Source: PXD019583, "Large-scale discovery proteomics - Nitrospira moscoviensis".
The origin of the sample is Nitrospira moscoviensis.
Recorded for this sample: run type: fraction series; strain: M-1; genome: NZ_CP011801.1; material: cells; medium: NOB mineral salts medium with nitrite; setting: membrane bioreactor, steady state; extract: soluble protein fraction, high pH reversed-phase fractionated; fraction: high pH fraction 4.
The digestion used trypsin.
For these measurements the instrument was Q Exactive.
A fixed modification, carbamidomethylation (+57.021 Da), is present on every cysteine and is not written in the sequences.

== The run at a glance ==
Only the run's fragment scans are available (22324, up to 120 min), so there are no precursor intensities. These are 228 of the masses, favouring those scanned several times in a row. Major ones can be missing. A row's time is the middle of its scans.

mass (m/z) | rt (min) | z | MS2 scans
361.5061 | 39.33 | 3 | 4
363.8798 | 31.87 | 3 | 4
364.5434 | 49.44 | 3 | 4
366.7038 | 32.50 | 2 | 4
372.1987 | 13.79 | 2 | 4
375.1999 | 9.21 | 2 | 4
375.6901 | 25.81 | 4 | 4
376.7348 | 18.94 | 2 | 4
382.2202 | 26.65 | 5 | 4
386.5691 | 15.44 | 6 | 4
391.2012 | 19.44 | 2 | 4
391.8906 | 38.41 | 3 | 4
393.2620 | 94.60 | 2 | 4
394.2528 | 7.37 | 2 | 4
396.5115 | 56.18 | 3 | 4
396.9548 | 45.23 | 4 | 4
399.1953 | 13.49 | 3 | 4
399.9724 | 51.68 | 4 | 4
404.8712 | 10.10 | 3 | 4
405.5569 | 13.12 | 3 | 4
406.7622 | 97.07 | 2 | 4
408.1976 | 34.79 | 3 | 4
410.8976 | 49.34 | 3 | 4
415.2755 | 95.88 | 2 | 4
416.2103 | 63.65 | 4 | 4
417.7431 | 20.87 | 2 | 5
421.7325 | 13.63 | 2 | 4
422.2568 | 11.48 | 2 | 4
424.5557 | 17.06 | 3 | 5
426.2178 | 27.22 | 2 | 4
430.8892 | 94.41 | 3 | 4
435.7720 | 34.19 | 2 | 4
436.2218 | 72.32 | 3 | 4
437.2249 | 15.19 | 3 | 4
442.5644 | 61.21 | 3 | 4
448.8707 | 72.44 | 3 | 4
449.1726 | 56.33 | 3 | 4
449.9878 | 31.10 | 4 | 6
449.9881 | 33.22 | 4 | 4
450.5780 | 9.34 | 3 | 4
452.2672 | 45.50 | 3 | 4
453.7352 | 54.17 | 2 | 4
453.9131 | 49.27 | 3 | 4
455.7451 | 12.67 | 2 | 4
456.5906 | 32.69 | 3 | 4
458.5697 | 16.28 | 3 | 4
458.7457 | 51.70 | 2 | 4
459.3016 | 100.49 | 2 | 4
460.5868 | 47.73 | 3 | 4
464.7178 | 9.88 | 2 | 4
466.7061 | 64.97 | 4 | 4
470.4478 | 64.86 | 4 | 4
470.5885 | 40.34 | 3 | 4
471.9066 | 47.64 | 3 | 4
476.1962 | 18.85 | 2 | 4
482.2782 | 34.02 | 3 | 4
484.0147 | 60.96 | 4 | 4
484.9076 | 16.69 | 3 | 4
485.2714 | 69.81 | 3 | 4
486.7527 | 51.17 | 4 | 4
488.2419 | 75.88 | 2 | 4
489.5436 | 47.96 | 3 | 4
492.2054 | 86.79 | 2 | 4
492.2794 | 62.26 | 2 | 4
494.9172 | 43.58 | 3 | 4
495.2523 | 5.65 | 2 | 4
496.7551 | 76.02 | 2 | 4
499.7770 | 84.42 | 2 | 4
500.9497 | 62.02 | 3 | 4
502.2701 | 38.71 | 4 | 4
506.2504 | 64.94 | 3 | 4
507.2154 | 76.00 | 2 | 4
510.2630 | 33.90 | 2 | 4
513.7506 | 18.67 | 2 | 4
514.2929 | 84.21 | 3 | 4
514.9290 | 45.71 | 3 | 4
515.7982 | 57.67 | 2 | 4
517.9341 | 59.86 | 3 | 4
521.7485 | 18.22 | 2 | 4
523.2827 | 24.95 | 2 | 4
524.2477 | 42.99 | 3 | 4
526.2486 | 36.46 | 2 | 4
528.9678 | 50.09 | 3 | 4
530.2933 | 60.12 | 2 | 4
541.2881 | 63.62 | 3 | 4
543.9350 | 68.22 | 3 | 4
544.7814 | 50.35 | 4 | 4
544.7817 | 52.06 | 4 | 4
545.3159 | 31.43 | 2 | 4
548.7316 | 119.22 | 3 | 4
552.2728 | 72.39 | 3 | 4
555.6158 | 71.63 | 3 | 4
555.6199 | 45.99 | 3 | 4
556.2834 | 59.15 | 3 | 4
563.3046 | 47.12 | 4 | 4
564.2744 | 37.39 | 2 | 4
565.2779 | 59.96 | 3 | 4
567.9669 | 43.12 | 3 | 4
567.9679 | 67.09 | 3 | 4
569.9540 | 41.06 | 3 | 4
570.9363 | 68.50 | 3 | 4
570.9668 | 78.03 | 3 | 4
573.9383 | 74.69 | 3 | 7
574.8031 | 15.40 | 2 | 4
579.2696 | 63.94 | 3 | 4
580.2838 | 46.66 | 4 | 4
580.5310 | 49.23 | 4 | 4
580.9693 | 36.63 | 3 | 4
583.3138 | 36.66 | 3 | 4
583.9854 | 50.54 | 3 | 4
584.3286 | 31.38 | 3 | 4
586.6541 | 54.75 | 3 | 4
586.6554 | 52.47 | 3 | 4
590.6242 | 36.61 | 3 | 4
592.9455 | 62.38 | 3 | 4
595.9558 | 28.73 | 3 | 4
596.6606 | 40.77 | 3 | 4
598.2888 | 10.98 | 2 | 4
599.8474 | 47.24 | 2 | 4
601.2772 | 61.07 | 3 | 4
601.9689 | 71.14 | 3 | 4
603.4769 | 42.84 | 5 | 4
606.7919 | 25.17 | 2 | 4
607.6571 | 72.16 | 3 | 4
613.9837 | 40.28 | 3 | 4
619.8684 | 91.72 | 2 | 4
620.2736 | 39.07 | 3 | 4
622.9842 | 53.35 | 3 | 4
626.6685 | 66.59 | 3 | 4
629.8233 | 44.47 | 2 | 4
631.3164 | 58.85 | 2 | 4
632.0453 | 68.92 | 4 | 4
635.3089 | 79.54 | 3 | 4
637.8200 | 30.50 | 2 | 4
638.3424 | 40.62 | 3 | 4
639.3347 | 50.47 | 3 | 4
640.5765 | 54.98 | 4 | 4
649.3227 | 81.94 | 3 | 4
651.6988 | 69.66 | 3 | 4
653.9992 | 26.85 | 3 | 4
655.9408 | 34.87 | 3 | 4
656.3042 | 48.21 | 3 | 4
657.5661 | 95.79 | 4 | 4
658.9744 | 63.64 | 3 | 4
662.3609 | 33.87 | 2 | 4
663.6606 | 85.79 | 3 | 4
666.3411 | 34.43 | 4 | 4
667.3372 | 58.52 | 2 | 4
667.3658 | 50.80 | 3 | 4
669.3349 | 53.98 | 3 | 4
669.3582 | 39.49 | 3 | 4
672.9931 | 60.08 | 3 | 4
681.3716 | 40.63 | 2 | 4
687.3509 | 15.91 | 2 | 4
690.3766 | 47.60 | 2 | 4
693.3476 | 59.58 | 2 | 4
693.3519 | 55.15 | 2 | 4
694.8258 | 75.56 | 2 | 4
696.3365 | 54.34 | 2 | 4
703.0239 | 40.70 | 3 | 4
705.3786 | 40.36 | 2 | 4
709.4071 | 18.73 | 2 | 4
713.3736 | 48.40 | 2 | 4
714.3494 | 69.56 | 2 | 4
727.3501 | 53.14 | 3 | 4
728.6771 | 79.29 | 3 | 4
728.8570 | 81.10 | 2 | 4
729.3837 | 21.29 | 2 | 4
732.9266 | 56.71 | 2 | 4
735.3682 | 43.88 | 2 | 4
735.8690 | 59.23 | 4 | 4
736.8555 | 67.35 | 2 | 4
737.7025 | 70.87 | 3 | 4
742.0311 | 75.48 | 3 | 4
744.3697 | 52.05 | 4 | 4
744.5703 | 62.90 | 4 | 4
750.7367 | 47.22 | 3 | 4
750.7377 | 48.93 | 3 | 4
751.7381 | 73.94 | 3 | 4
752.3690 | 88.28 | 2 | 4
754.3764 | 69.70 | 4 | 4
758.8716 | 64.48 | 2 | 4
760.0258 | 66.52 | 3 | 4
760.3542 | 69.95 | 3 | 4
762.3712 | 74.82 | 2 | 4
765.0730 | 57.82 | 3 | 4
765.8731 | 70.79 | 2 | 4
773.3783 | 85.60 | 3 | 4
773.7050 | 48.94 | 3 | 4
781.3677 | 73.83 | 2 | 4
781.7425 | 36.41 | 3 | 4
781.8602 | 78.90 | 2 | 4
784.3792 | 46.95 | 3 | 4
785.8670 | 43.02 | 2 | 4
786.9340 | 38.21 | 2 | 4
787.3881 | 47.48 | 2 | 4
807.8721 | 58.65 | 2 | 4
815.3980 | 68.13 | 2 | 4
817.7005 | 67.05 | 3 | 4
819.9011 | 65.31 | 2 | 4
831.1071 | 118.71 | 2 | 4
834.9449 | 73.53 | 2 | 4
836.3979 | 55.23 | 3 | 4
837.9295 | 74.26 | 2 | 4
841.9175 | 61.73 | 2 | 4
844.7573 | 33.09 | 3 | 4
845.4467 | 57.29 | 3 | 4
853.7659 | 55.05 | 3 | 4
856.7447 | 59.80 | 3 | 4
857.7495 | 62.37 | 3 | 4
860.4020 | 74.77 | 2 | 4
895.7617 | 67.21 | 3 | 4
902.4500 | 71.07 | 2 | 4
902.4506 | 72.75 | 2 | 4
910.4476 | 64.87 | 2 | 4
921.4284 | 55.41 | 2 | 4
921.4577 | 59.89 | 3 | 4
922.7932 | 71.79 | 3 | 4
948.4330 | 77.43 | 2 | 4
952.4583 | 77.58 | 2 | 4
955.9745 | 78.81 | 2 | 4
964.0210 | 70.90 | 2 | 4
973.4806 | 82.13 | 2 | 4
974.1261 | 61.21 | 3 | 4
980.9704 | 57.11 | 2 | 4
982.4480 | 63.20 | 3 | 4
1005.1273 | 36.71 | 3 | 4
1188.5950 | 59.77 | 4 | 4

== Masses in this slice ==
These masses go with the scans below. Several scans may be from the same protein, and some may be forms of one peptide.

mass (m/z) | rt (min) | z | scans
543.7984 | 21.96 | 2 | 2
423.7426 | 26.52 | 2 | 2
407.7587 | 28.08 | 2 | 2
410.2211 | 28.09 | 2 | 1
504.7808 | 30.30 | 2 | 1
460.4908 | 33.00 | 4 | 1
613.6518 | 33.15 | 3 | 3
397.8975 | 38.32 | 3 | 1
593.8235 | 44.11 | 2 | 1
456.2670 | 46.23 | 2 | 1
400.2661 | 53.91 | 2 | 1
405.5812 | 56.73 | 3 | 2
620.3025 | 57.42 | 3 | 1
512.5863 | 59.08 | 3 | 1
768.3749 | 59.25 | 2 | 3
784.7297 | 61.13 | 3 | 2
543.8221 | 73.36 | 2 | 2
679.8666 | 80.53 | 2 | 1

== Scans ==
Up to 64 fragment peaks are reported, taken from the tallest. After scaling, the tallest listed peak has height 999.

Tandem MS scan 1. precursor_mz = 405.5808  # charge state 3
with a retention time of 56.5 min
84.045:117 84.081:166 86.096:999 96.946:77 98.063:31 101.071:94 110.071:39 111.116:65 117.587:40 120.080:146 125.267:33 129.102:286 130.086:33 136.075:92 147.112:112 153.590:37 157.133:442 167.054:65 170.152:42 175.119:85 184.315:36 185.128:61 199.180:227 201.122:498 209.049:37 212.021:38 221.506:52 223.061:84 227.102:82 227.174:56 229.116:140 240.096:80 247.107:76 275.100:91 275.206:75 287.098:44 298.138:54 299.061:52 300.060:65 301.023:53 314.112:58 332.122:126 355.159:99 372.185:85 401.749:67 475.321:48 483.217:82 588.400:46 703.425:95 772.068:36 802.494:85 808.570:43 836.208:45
Match: AIDIVDLSLKK
Certainty: 99%
Marked peaks: 84.08 imm. K-NH3, 86.10 imm. L/I, 129.10 y1-H2O, 130.09 y1-NH3, 147.11 y1, 157.13 a2, 185.13 b2, 275.21 y2, 401.75 y7(2+), 475.32 y4, 588.40 y5, 703.43 y6, 802.49 y7

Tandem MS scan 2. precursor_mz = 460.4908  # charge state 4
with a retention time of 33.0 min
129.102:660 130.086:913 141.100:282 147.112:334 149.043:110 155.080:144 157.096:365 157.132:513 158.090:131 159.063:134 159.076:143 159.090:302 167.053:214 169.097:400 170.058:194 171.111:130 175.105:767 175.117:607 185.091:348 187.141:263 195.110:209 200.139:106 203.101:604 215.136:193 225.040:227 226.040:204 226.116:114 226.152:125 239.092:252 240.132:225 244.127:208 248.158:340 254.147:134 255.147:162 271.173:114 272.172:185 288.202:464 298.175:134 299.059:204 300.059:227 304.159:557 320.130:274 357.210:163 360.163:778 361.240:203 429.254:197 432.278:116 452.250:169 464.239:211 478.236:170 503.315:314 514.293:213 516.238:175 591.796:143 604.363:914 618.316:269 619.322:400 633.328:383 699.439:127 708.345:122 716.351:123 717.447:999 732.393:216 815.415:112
Match: AIPAAPGAHHTVLSPDER
Certainty: 90%
Marked peaks: 157.13 a2, 158.09 y1-NH3, 175.12 y1, 304.16 y2, 516.24 y4, 708.35 y13(2+), 716.35 y6, 815.42 y7

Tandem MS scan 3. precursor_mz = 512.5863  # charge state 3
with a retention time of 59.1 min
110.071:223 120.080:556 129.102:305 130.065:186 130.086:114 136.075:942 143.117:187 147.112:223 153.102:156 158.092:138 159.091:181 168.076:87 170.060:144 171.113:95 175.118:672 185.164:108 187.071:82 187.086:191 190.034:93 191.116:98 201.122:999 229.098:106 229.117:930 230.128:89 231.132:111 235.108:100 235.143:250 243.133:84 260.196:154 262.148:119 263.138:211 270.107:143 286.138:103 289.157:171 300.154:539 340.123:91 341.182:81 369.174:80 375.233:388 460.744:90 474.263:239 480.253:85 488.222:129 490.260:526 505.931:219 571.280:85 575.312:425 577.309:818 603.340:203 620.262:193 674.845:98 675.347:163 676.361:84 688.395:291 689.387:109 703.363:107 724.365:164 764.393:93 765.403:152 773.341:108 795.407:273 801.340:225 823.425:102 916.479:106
Match: YVGDGQPMITGLER
Certainty: 90%
Marked peaks: 136.08 imm. Y, 158.09 y1-NH3, 175.12 y1, 235.14 a2, 263.14 b2, 300.15 int(GLE), 474.26 y4, 575.31 y5, 620.26 b6, 688.40 y6, 916.48 y8

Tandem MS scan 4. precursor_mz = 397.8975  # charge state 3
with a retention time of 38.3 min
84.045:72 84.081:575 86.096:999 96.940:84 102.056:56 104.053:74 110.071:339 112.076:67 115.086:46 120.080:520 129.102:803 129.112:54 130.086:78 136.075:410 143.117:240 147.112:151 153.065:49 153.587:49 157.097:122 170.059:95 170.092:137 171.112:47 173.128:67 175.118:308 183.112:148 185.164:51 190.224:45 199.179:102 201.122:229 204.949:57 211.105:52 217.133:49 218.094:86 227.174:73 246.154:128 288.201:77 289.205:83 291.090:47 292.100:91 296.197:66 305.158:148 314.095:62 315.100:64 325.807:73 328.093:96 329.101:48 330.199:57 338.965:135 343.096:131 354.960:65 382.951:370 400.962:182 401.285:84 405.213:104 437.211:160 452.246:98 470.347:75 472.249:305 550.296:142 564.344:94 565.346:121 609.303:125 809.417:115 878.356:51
Match: GVILSIHPEAR
Certainty: 99%
Marked peaks: 84.05 imm. E-H2O, 86.10 imm. L/I, 102.06 imm. E, 110.07 imm. H, 129.10 a2, 129.11 imm. R, 157.10 b2, 175.12 y1, 246.15 y2, 305.16 y5(2+), 405.21 y7(2+), 472.25 y4, 609.30 y5, 809.42 y7

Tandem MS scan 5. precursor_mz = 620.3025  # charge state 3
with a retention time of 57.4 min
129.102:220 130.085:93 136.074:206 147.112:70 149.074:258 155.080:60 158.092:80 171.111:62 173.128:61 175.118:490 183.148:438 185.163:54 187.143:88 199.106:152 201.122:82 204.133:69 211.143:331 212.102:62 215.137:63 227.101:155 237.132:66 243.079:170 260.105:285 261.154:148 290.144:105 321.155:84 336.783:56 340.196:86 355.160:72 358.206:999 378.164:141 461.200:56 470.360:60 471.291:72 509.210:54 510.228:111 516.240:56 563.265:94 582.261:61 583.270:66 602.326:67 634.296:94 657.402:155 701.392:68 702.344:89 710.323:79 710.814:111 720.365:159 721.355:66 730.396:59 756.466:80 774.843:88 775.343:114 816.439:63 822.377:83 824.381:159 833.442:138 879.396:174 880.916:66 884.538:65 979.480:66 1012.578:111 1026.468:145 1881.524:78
Match: VHTGDPLIFGSTAEQMR
Certainty: 99%
Marked peaks: 158.09 y1-NH3, 175.12 y1, 237.13 b2, 471.29 int(PLIF), 510.23 b5, 563.27 y4, 634.30 y5, 702.34 b7-H2O, 720.37 b7, 822.38 y7, 833.44 b8, 879.40 y8, 1026.47 y9

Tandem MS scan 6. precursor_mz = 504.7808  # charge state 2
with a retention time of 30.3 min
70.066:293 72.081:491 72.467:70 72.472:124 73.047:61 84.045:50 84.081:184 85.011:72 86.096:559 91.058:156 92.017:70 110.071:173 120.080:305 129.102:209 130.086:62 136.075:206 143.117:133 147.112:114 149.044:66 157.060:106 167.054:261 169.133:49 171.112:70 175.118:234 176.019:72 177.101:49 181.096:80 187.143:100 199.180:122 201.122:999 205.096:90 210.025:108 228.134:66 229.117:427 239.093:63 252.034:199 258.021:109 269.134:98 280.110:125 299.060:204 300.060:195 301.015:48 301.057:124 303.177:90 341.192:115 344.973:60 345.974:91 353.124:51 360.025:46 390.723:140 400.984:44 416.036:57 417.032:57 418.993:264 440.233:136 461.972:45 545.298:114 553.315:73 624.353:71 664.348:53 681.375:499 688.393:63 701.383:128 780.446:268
Match: DIVGALHQR
Certainty: 99%
Marked peaks: 72.08 imm. V, 84.05 imm. Q-NH3, 86.10 imm. L/I, 110.07 imm. H, 175.12 y1, 201.12 a2, 228.13 int(VGA), 229.12 b2, 303.18 y2, 341.19 y6(2+), 390.72 y7(2+), 440.23 y3, 553.32 y4, 624.35 y5, 664.35 y6-NH3, 681.38 y6, 780.45 y7

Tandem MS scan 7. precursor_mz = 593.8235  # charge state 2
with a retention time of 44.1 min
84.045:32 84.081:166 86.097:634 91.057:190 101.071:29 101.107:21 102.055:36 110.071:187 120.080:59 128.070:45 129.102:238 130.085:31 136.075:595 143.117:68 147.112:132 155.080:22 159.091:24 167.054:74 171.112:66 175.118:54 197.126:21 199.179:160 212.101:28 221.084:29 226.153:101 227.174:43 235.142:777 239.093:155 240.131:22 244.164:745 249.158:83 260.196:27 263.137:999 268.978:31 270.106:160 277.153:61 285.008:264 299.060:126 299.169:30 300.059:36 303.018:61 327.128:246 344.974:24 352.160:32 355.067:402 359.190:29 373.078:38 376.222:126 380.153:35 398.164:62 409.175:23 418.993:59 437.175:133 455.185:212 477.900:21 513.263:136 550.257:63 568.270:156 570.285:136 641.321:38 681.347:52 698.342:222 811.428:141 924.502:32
Match: VYIIGAGPGDPK
Certainty: 99%
Marked peaks: 84.08 imm. K-NH3, 86.10 imm. L/I, 101.11 imm. K, 129.10 y1-H2O, 130.09 y1-NH3, 136.08 imm. Y, 143.12 int(IG-CO), 147.11 y1, 155.08 int(GP), 171.11 int(IG), 199.18 int(II-CO), 212.10 int(GPG), 226.15 y2-H2O, 227.17 int(II), 235.14 a2, 244.16 y2, 249.16 int(YI-CO), 263.14 b2, 270.11 int(PGD), 277.15 int(YI), 299.17 int(IGAG), 327.13 int(GPGD), 359.19 y3, 376.22 b3, 513.26 y5, 570.29 y6, 641.32 y7, 698.34 y8, 811.43 y9, 924.50 y10

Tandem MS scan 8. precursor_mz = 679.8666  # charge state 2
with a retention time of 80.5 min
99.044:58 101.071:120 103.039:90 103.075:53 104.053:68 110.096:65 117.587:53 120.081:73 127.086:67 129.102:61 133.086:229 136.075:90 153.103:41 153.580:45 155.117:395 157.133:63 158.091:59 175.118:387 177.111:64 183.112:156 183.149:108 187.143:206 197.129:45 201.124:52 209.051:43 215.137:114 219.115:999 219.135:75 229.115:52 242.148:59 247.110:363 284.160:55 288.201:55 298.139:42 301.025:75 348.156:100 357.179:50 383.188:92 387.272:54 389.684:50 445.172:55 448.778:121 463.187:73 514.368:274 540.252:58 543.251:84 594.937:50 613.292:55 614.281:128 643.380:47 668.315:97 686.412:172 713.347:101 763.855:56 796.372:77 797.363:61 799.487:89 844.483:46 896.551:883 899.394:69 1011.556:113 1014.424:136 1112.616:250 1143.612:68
Match: M[Oxidation]VTDPIGDLLIR
Certainty: 99%
Marked peaks: 104.05 imm. M, 158.09 y1-NH3, 175.12 y1, 183.11 b2-CH4SO, 201.12 int(VT), 219.12 a2, 229.12 int(DL), 247.11 b2, 284.16 b3-CH4SO, 288.20 y2, 348.16 b3, 383.19 int(DPIG), 445.17 b4-H2O, 448.78 y8(2+), 463.19 b4, 514.37 y4, 686.41 y6, 896.55 y8, 1112.62 y10

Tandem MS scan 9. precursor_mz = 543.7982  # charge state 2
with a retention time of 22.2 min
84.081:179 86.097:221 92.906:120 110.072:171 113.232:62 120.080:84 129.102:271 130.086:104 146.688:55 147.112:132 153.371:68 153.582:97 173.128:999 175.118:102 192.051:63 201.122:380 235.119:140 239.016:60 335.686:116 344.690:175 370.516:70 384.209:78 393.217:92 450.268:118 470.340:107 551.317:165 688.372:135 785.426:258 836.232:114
Match: unassigned

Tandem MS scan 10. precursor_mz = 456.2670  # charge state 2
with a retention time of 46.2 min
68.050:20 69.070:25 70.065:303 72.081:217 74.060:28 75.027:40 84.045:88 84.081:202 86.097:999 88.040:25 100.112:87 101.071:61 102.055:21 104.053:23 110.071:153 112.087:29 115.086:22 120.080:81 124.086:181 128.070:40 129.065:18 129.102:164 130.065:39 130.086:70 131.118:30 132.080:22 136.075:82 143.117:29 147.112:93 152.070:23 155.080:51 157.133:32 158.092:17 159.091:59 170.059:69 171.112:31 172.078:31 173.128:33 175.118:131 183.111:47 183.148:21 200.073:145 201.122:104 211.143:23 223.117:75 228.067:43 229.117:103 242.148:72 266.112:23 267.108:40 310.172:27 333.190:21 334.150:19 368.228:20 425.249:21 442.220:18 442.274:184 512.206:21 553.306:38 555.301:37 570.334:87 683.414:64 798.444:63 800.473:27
Match: LDLQGPLR
Certainty: 99%
Marked peaks: 70.07 imm. P, 84.05 imm. Q-NH3, 86.10 imm. L/I, 88.04 imm. D, 101.07 imm. Q, 112.09 imm. R-NH3, 155.08 int(GP), 158.09 y1-NH3, 175.12 y1, 183.15 int(PL-CO), 201.12 a2, 211.14 int(PL), 229.12 b2, 242.15 int(LQ), 368.23 y3-NH3, 425.25 y4-NH3, 442.27 y4, 553.31 y5-NH3, 570.33 y5, 683.41 y6, 798.44 y7

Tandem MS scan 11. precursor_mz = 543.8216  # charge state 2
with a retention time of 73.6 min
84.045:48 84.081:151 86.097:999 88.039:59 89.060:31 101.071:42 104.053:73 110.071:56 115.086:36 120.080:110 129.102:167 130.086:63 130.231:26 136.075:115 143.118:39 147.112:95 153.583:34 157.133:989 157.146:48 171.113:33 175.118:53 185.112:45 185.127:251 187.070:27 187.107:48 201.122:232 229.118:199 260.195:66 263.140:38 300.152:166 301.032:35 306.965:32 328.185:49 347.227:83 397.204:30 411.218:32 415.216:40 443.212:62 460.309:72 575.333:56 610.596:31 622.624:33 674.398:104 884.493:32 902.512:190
Against scan 1, the neutral mass is about 128.09 Da lighter. Shared peaks include that scan's b2 and y1. Moved by the same mass: that scan's y4 to 347.23 (y3 here), y5 to 460.31 (y4 here), y6 to 575.33 (y5 here), y7 to 674.40 (y6 here).
Match: AIDIVDLSLK
Certainty: 99%
Marked peaks: 84.08 imm. K-NH3, 86.10 imm. L/I, 88.04 imm. D, 129.10 y1-H2O, 130.09 y1-NH3, 147.11 y1, 157.13 a2, 185.13 b2, 201.12 int(LS), 229.12 int(ID), 260.20 y2, 300.15 b3, 328.19 int(DIV), 347.23 y3, 415.22 int(VDLS), 443.21 int(DIVD), 460.31 y4, 575.33 y5, 674.40 y6, 884.49 y8-H2O, 902.51 y8

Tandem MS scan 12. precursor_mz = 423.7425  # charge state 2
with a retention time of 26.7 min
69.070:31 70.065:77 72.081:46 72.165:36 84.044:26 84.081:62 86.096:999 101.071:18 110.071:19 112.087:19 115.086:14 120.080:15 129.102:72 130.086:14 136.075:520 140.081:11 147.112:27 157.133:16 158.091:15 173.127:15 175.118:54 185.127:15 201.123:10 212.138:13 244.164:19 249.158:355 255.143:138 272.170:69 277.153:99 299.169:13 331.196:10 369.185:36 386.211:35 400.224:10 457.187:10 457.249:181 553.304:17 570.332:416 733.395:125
Match: IYLANPR
Certainty: 99%
Marked peaks: 70.07 imm. P, 86.10 imm. L/I, 112.09 imm. R-NH3, 136.08 imm. Y, 157.13 int(LA-CO), 158.09 y1-NH3, 175.12 y1, 185.13 int(LA), 249.16 a2, 255.14 y2-NH3, 272.17 y2, 277.15 b2, 299.17 int(LAN), 369.19 y3-NH3, 386.21 y3, 457.25 y4, 553.30 y5-NH3, 570.33 y5, 733.40 y6

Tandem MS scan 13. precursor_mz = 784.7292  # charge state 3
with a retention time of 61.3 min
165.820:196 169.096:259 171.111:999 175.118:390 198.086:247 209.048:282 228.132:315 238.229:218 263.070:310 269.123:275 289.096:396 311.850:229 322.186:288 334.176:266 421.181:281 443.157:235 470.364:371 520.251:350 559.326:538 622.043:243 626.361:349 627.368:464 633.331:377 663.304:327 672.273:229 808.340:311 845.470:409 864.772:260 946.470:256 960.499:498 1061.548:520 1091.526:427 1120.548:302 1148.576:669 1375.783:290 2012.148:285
Match: VAGCAPADHVLISTN[Deamidated]GSQAELIK
Certainty: 90%
Marked peaks: 171.11 b2, 228.13 b3, 289.10 int(AGC), 421.18 int(PADH), 520.25 int(PADHV), 633.33 int(PADHVL), 845.47 y8, 960.50 y9, 1061.55 y10, 1091.53 b11, 1148.58 y11

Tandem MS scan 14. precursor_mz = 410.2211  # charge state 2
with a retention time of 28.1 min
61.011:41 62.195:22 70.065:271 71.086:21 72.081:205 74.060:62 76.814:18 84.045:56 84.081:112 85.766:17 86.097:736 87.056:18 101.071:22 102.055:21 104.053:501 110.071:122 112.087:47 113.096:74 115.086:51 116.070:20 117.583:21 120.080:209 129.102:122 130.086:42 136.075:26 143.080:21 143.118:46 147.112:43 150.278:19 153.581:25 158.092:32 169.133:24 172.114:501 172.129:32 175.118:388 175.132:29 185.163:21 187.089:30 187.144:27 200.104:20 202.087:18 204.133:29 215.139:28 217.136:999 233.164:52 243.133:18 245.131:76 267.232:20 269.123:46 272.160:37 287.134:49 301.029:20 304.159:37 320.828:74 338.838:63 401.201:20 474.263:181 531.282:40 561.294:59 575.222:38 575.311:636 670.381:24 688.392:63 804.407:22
Against scan 3, the neutral mass is about 716.31 Da lighter. Recurring here: scan 3's y1, y4, y5 and y6.
Match: MITGLER
Certainty: 99%
Marked peaks: 74.06 imm. T, 84.05 imm. E-H2O, 86.10 imm. L/I, 102.06 imm. E, 104.05 imm. M, 112.09 imm. R-NH3, 158.09 y1-NH3, 175.12 y1, 187.14 int(IT-CO), 215.14 int(IT), 217.14 a2, 243.13 int(LE), 245.13 b2, 272.16 int(ITG), 287.13 y2-NH3, 304.16 y2, 401.20 int(TGLE), 474.26 y4, 575.31 y5, 670.38 y6-H2O, 688.39 y6

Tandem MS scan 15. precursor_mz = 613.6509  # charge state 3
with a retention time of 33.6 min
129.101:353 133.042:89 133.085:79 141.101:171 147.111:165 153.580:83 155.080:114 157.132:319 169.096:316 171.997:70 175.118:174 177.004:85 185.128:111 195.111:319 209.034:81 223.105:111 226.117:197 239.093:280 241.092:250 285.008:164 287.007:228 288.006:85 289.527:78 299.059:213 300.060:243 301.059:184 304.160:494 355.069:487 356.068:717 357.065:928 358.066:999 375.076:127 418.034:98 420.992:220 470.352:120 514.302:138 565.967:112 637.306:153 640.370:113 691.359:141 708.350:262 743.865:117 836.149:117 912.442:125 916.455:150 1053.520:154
The same neutral mass as scan 2, in a different charge state. Recurring here: that scan's y1, y2 and y13(2+).
Match: AIPAAPGAHHTVLSPDER
Certainty: 90%
Marked peaks: 157.13 a2, 175.12 y1, 185.13 b2, 304.16 y2, 708.35 y13(2+), 743.87 y14(2+), 916.46 y8, 1053.52 y9

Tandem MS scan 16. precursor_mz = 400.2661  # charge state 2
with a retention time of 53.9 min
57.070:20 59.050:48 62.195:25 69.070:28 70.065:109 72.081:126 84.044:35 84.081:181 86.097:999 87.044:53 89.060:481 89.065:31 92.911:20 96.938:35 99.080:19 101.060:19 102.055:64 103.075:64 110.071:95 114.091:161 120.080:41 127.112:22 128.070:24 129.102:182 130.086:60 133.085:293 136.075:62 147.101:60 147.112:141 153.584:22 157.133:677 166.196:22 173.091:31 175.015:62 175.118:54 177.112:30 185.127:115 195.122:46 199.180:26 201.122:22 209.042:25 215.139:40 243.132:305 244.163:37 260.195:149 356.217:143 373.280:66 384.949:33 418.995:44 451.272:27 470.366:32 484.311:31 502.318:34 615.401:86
Match: AILEILK
Certainty: 99%
Marked peaks: 84.04 imm. E-H2O, 84.08 imm. K-NH3, 86.10 imm. L/I, 102.06 imm. E, 129.10 y1-H2O, 130.09 y1-NH3, 147.11 y1, 157.13 a2, 185.13 b2, 215.14 int(LE-CO), 243.13 int(LE), 260.20 y2, 356.22 int(ILE), 373.28 y3, 484.31 y4-H2O, 502.32 y4, 615.40 y5

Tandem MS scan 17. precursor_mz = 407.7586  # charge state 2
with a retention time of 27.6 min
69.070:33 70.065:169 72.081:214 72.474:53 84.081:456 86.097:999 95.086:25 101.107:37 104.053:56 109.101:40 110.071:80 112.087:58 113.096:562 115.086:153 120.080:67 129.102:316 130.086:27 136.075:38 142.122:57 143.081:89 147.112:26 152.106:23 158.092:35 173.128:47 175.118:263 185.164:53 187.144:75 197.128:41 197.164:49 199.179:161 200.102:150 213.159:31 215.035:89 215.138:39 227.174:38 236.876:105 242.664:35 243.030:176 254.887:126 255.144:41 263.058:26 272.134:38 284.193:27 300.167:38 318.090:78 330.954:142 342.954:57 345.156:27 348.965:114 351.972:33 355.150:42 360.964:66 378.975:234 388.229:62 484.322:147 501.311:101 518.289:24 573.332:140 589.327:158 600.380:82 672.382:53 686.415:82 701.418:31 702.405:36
Match: LTVIVNR
Certainty: 95%
Marked peaks: 72.08 imm. V, 86.10 imm. L/I, 112.09 imm. R-NH3, 158.09 y1-NH3, 175.12 y1, 187.14 a2, 197.13 b2-H2O, 215.14 b2, 272.13 y2-NH3, 388.23 y3, 501.31 y4, 600.38 y5

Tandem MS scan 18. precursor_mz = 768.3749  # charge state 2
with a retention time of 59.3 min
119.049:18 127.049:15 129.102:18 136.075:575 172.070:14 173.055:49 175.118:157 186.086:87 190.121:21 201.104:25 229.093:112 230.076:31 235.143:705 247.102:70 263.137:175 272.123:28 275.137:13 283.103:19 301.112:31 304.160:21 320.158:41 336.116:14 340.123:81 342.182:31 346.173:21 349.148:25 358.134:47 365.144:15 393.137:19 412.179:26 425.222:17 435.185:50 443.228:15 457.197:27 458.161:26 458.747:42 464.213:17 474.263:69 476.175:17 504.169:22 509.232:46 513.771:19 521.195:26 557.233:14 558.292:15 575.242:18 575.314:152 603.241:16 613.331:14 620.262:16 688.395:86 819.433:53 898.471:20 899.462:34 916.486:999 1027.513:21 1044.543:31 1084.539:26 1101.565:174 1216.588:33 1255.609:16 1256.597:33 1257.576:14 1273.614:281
Same neutral mass as scan 3, at another charge and at about the same time. Shared peaks include scan 3's b2, b6, y1, y4, y5, y6 and y8.
Match: YVGDGQPMITGLER
Certainty: 99%
Marked peaks: 136.08 imm. Y, 173.06 int(GD), 175.12 y1, 186.09 int(GQ), 230.08 int(GDG), 235.14 a2, 263.14 b2, 272.12 int(VGD), 301.11 int(DGQ), 304.16 y2, 320.16 b3, 342.18 int(PMI), 358.13 int(GDGQ), 435.19 b4, 443.23 int(PMIT), 458.75 y8(2+), 474.26 y4, 513.77 y9-H2O(2+), 575.31 y5, 603.24 b6-NH3, 613.33 int(PMITGL), 620.26 b6, 688.40 y6, 819.43 y7, 898.47 y8-H2O, 899.46 y8-NH3, 916.49 y8, 1027.51 y9-NH3, 1044.54 y9, 1084.54 y10-NH3, 1101.57 y10, 1216.59 y11, 1255.61 y12-H2O, 1256.60 y12-NH3, 1273.61 y12

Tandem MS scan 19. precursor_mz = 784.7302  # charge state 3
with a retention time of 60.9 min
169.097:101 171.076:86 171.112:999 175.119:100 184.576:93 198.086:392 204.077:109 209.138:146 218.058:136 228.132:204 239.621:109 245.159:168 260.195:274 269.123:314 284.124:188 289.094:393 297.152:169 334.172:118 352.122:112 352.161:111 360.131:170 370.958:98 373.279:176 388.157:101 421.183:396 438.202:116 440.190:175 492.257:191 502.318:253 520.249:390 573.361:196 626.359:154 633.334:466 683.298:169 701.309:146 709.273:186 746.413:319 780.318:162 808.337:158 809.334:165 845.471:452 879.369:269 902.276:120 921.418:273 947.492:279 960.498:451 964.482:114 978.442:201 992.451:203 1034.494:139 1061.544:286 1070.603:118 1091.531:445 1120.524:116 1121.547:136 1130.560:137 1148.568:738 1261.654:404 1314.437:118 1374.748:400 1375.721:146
The same precursor as scan 13 and at about the same time. Shared peaks include that scan's b2, b3, b11, y8, y9, y10 and y11.
Match: VAGCAPADHVLISTN[Deamidated]GSQAELIK
Certainty: 99%
Marked peaks: 169.10 int(AP), 171.11 b2, 218.06 int(GC), 228.13 b3, 260.20 y2, 284.12 int(PAD), 289.09 int(AGC), 352.16 int(DHV), 360.13 int(AGCA), 373.28 y3, 388.16 b4, 421.18 int(PADH), 440.19 b9(2+), 502.32 y4, 520.25 int(PADHV), 573.36 y5, 633.33 int(PADHVL), 845.47 y8, 879.37 b9, 947.49 y18(2+), 960.50 y9, 978.44 b10, 1061.54 y10, 1091.53 b11, 1130.56 y11-H2O, 1148.57 y11, 1261.65 y12, 1374.75 y13

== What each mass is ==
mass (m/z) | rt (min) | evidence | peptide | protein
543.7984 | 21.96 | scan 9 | unlabelled | -
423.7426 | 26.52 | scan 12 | IYLANPR | ispH
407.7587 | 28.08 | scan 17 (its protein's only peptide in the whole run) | LTVIVNR | lipopolysaccharide heptosyltransferase II (A0A0K2GG35) (rests on one peptide)
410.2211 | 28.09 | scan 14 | MITGLER | rpsH
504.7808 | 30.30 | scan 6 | DIVGALHQR | ispH
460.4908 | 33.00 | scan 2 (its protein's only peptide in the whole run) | AIPAAPGAHHTVLSPDER | YncE family protein (A0A0K2GCH2) (rests on one peptide)
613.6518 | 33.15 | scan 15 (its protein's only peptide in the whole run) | AIPAAPGAHHTVLSPDER | YncE family protein (A0A0K2GCH2) (rests on one peptide)
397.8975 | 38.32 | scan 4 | GVILSIHPEAR | Adenosyl-chloride synthase (A0A0K2GGF8)
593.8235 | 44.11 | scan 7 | VYIIGAGPGDPK | cobM
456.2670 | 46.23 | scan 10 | LDLQGPLR | Adenosyl-chloride synthase (A0A0K2GGF8)
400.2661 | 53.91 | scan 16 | AILEILK | rpsH
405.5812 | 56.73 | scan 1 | AIDIVDLSLKK | ispH
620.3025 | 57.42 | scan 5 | VHTGDPLIFGSTAEQMR | cobM
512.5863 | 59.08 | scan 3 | YVGDGQPMITGLER | rpsH
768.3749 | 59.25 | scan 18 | YVGDGQPMITGLER | rpsH
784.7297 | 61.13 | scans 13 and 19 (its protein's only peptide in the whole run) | VAGCAPADHVLISTN[Deamidated]GSQAELIK | cpsB (rests on one peptide)
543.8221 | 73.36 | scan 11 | AIDIVDLSLK | ispH
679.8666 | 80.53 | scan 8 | M[Oxidation]VTDPIGDLLIR | rpsH

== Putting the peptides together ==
- Scans 1, 6, 11 and 12: 4 peptides of 4-hydroxy-3-methylbut-2-enyl diphosphate reductase (ispH, A0A0K2G964). These scans cover residues 3-9, 18-28 and 173-181 of its 313 residues.
- Scans 3, 8, 14, 16 and 18: 4 peptides of Small ribosomal subunit protein uS8 (rpsH, A0A0K2G9M0). These scans cover residues 1-12, 34-40 and 65-78 of its 131 residues.
- Scans 4 and 10: 2 peptides of Adenosyl-chloride synthase (NITMOv2_3319, A0A0K2GGF8). These scans cover residues 26-36 and 162-169 of its 266 residues.
- Scans 5 and 7: 2 peptides of Precorrin-4 C(11)-methyltransferase (cobM, A0A0K2GAQ3). These scans cover residues 3-14 and 79-95 of its 263 residues.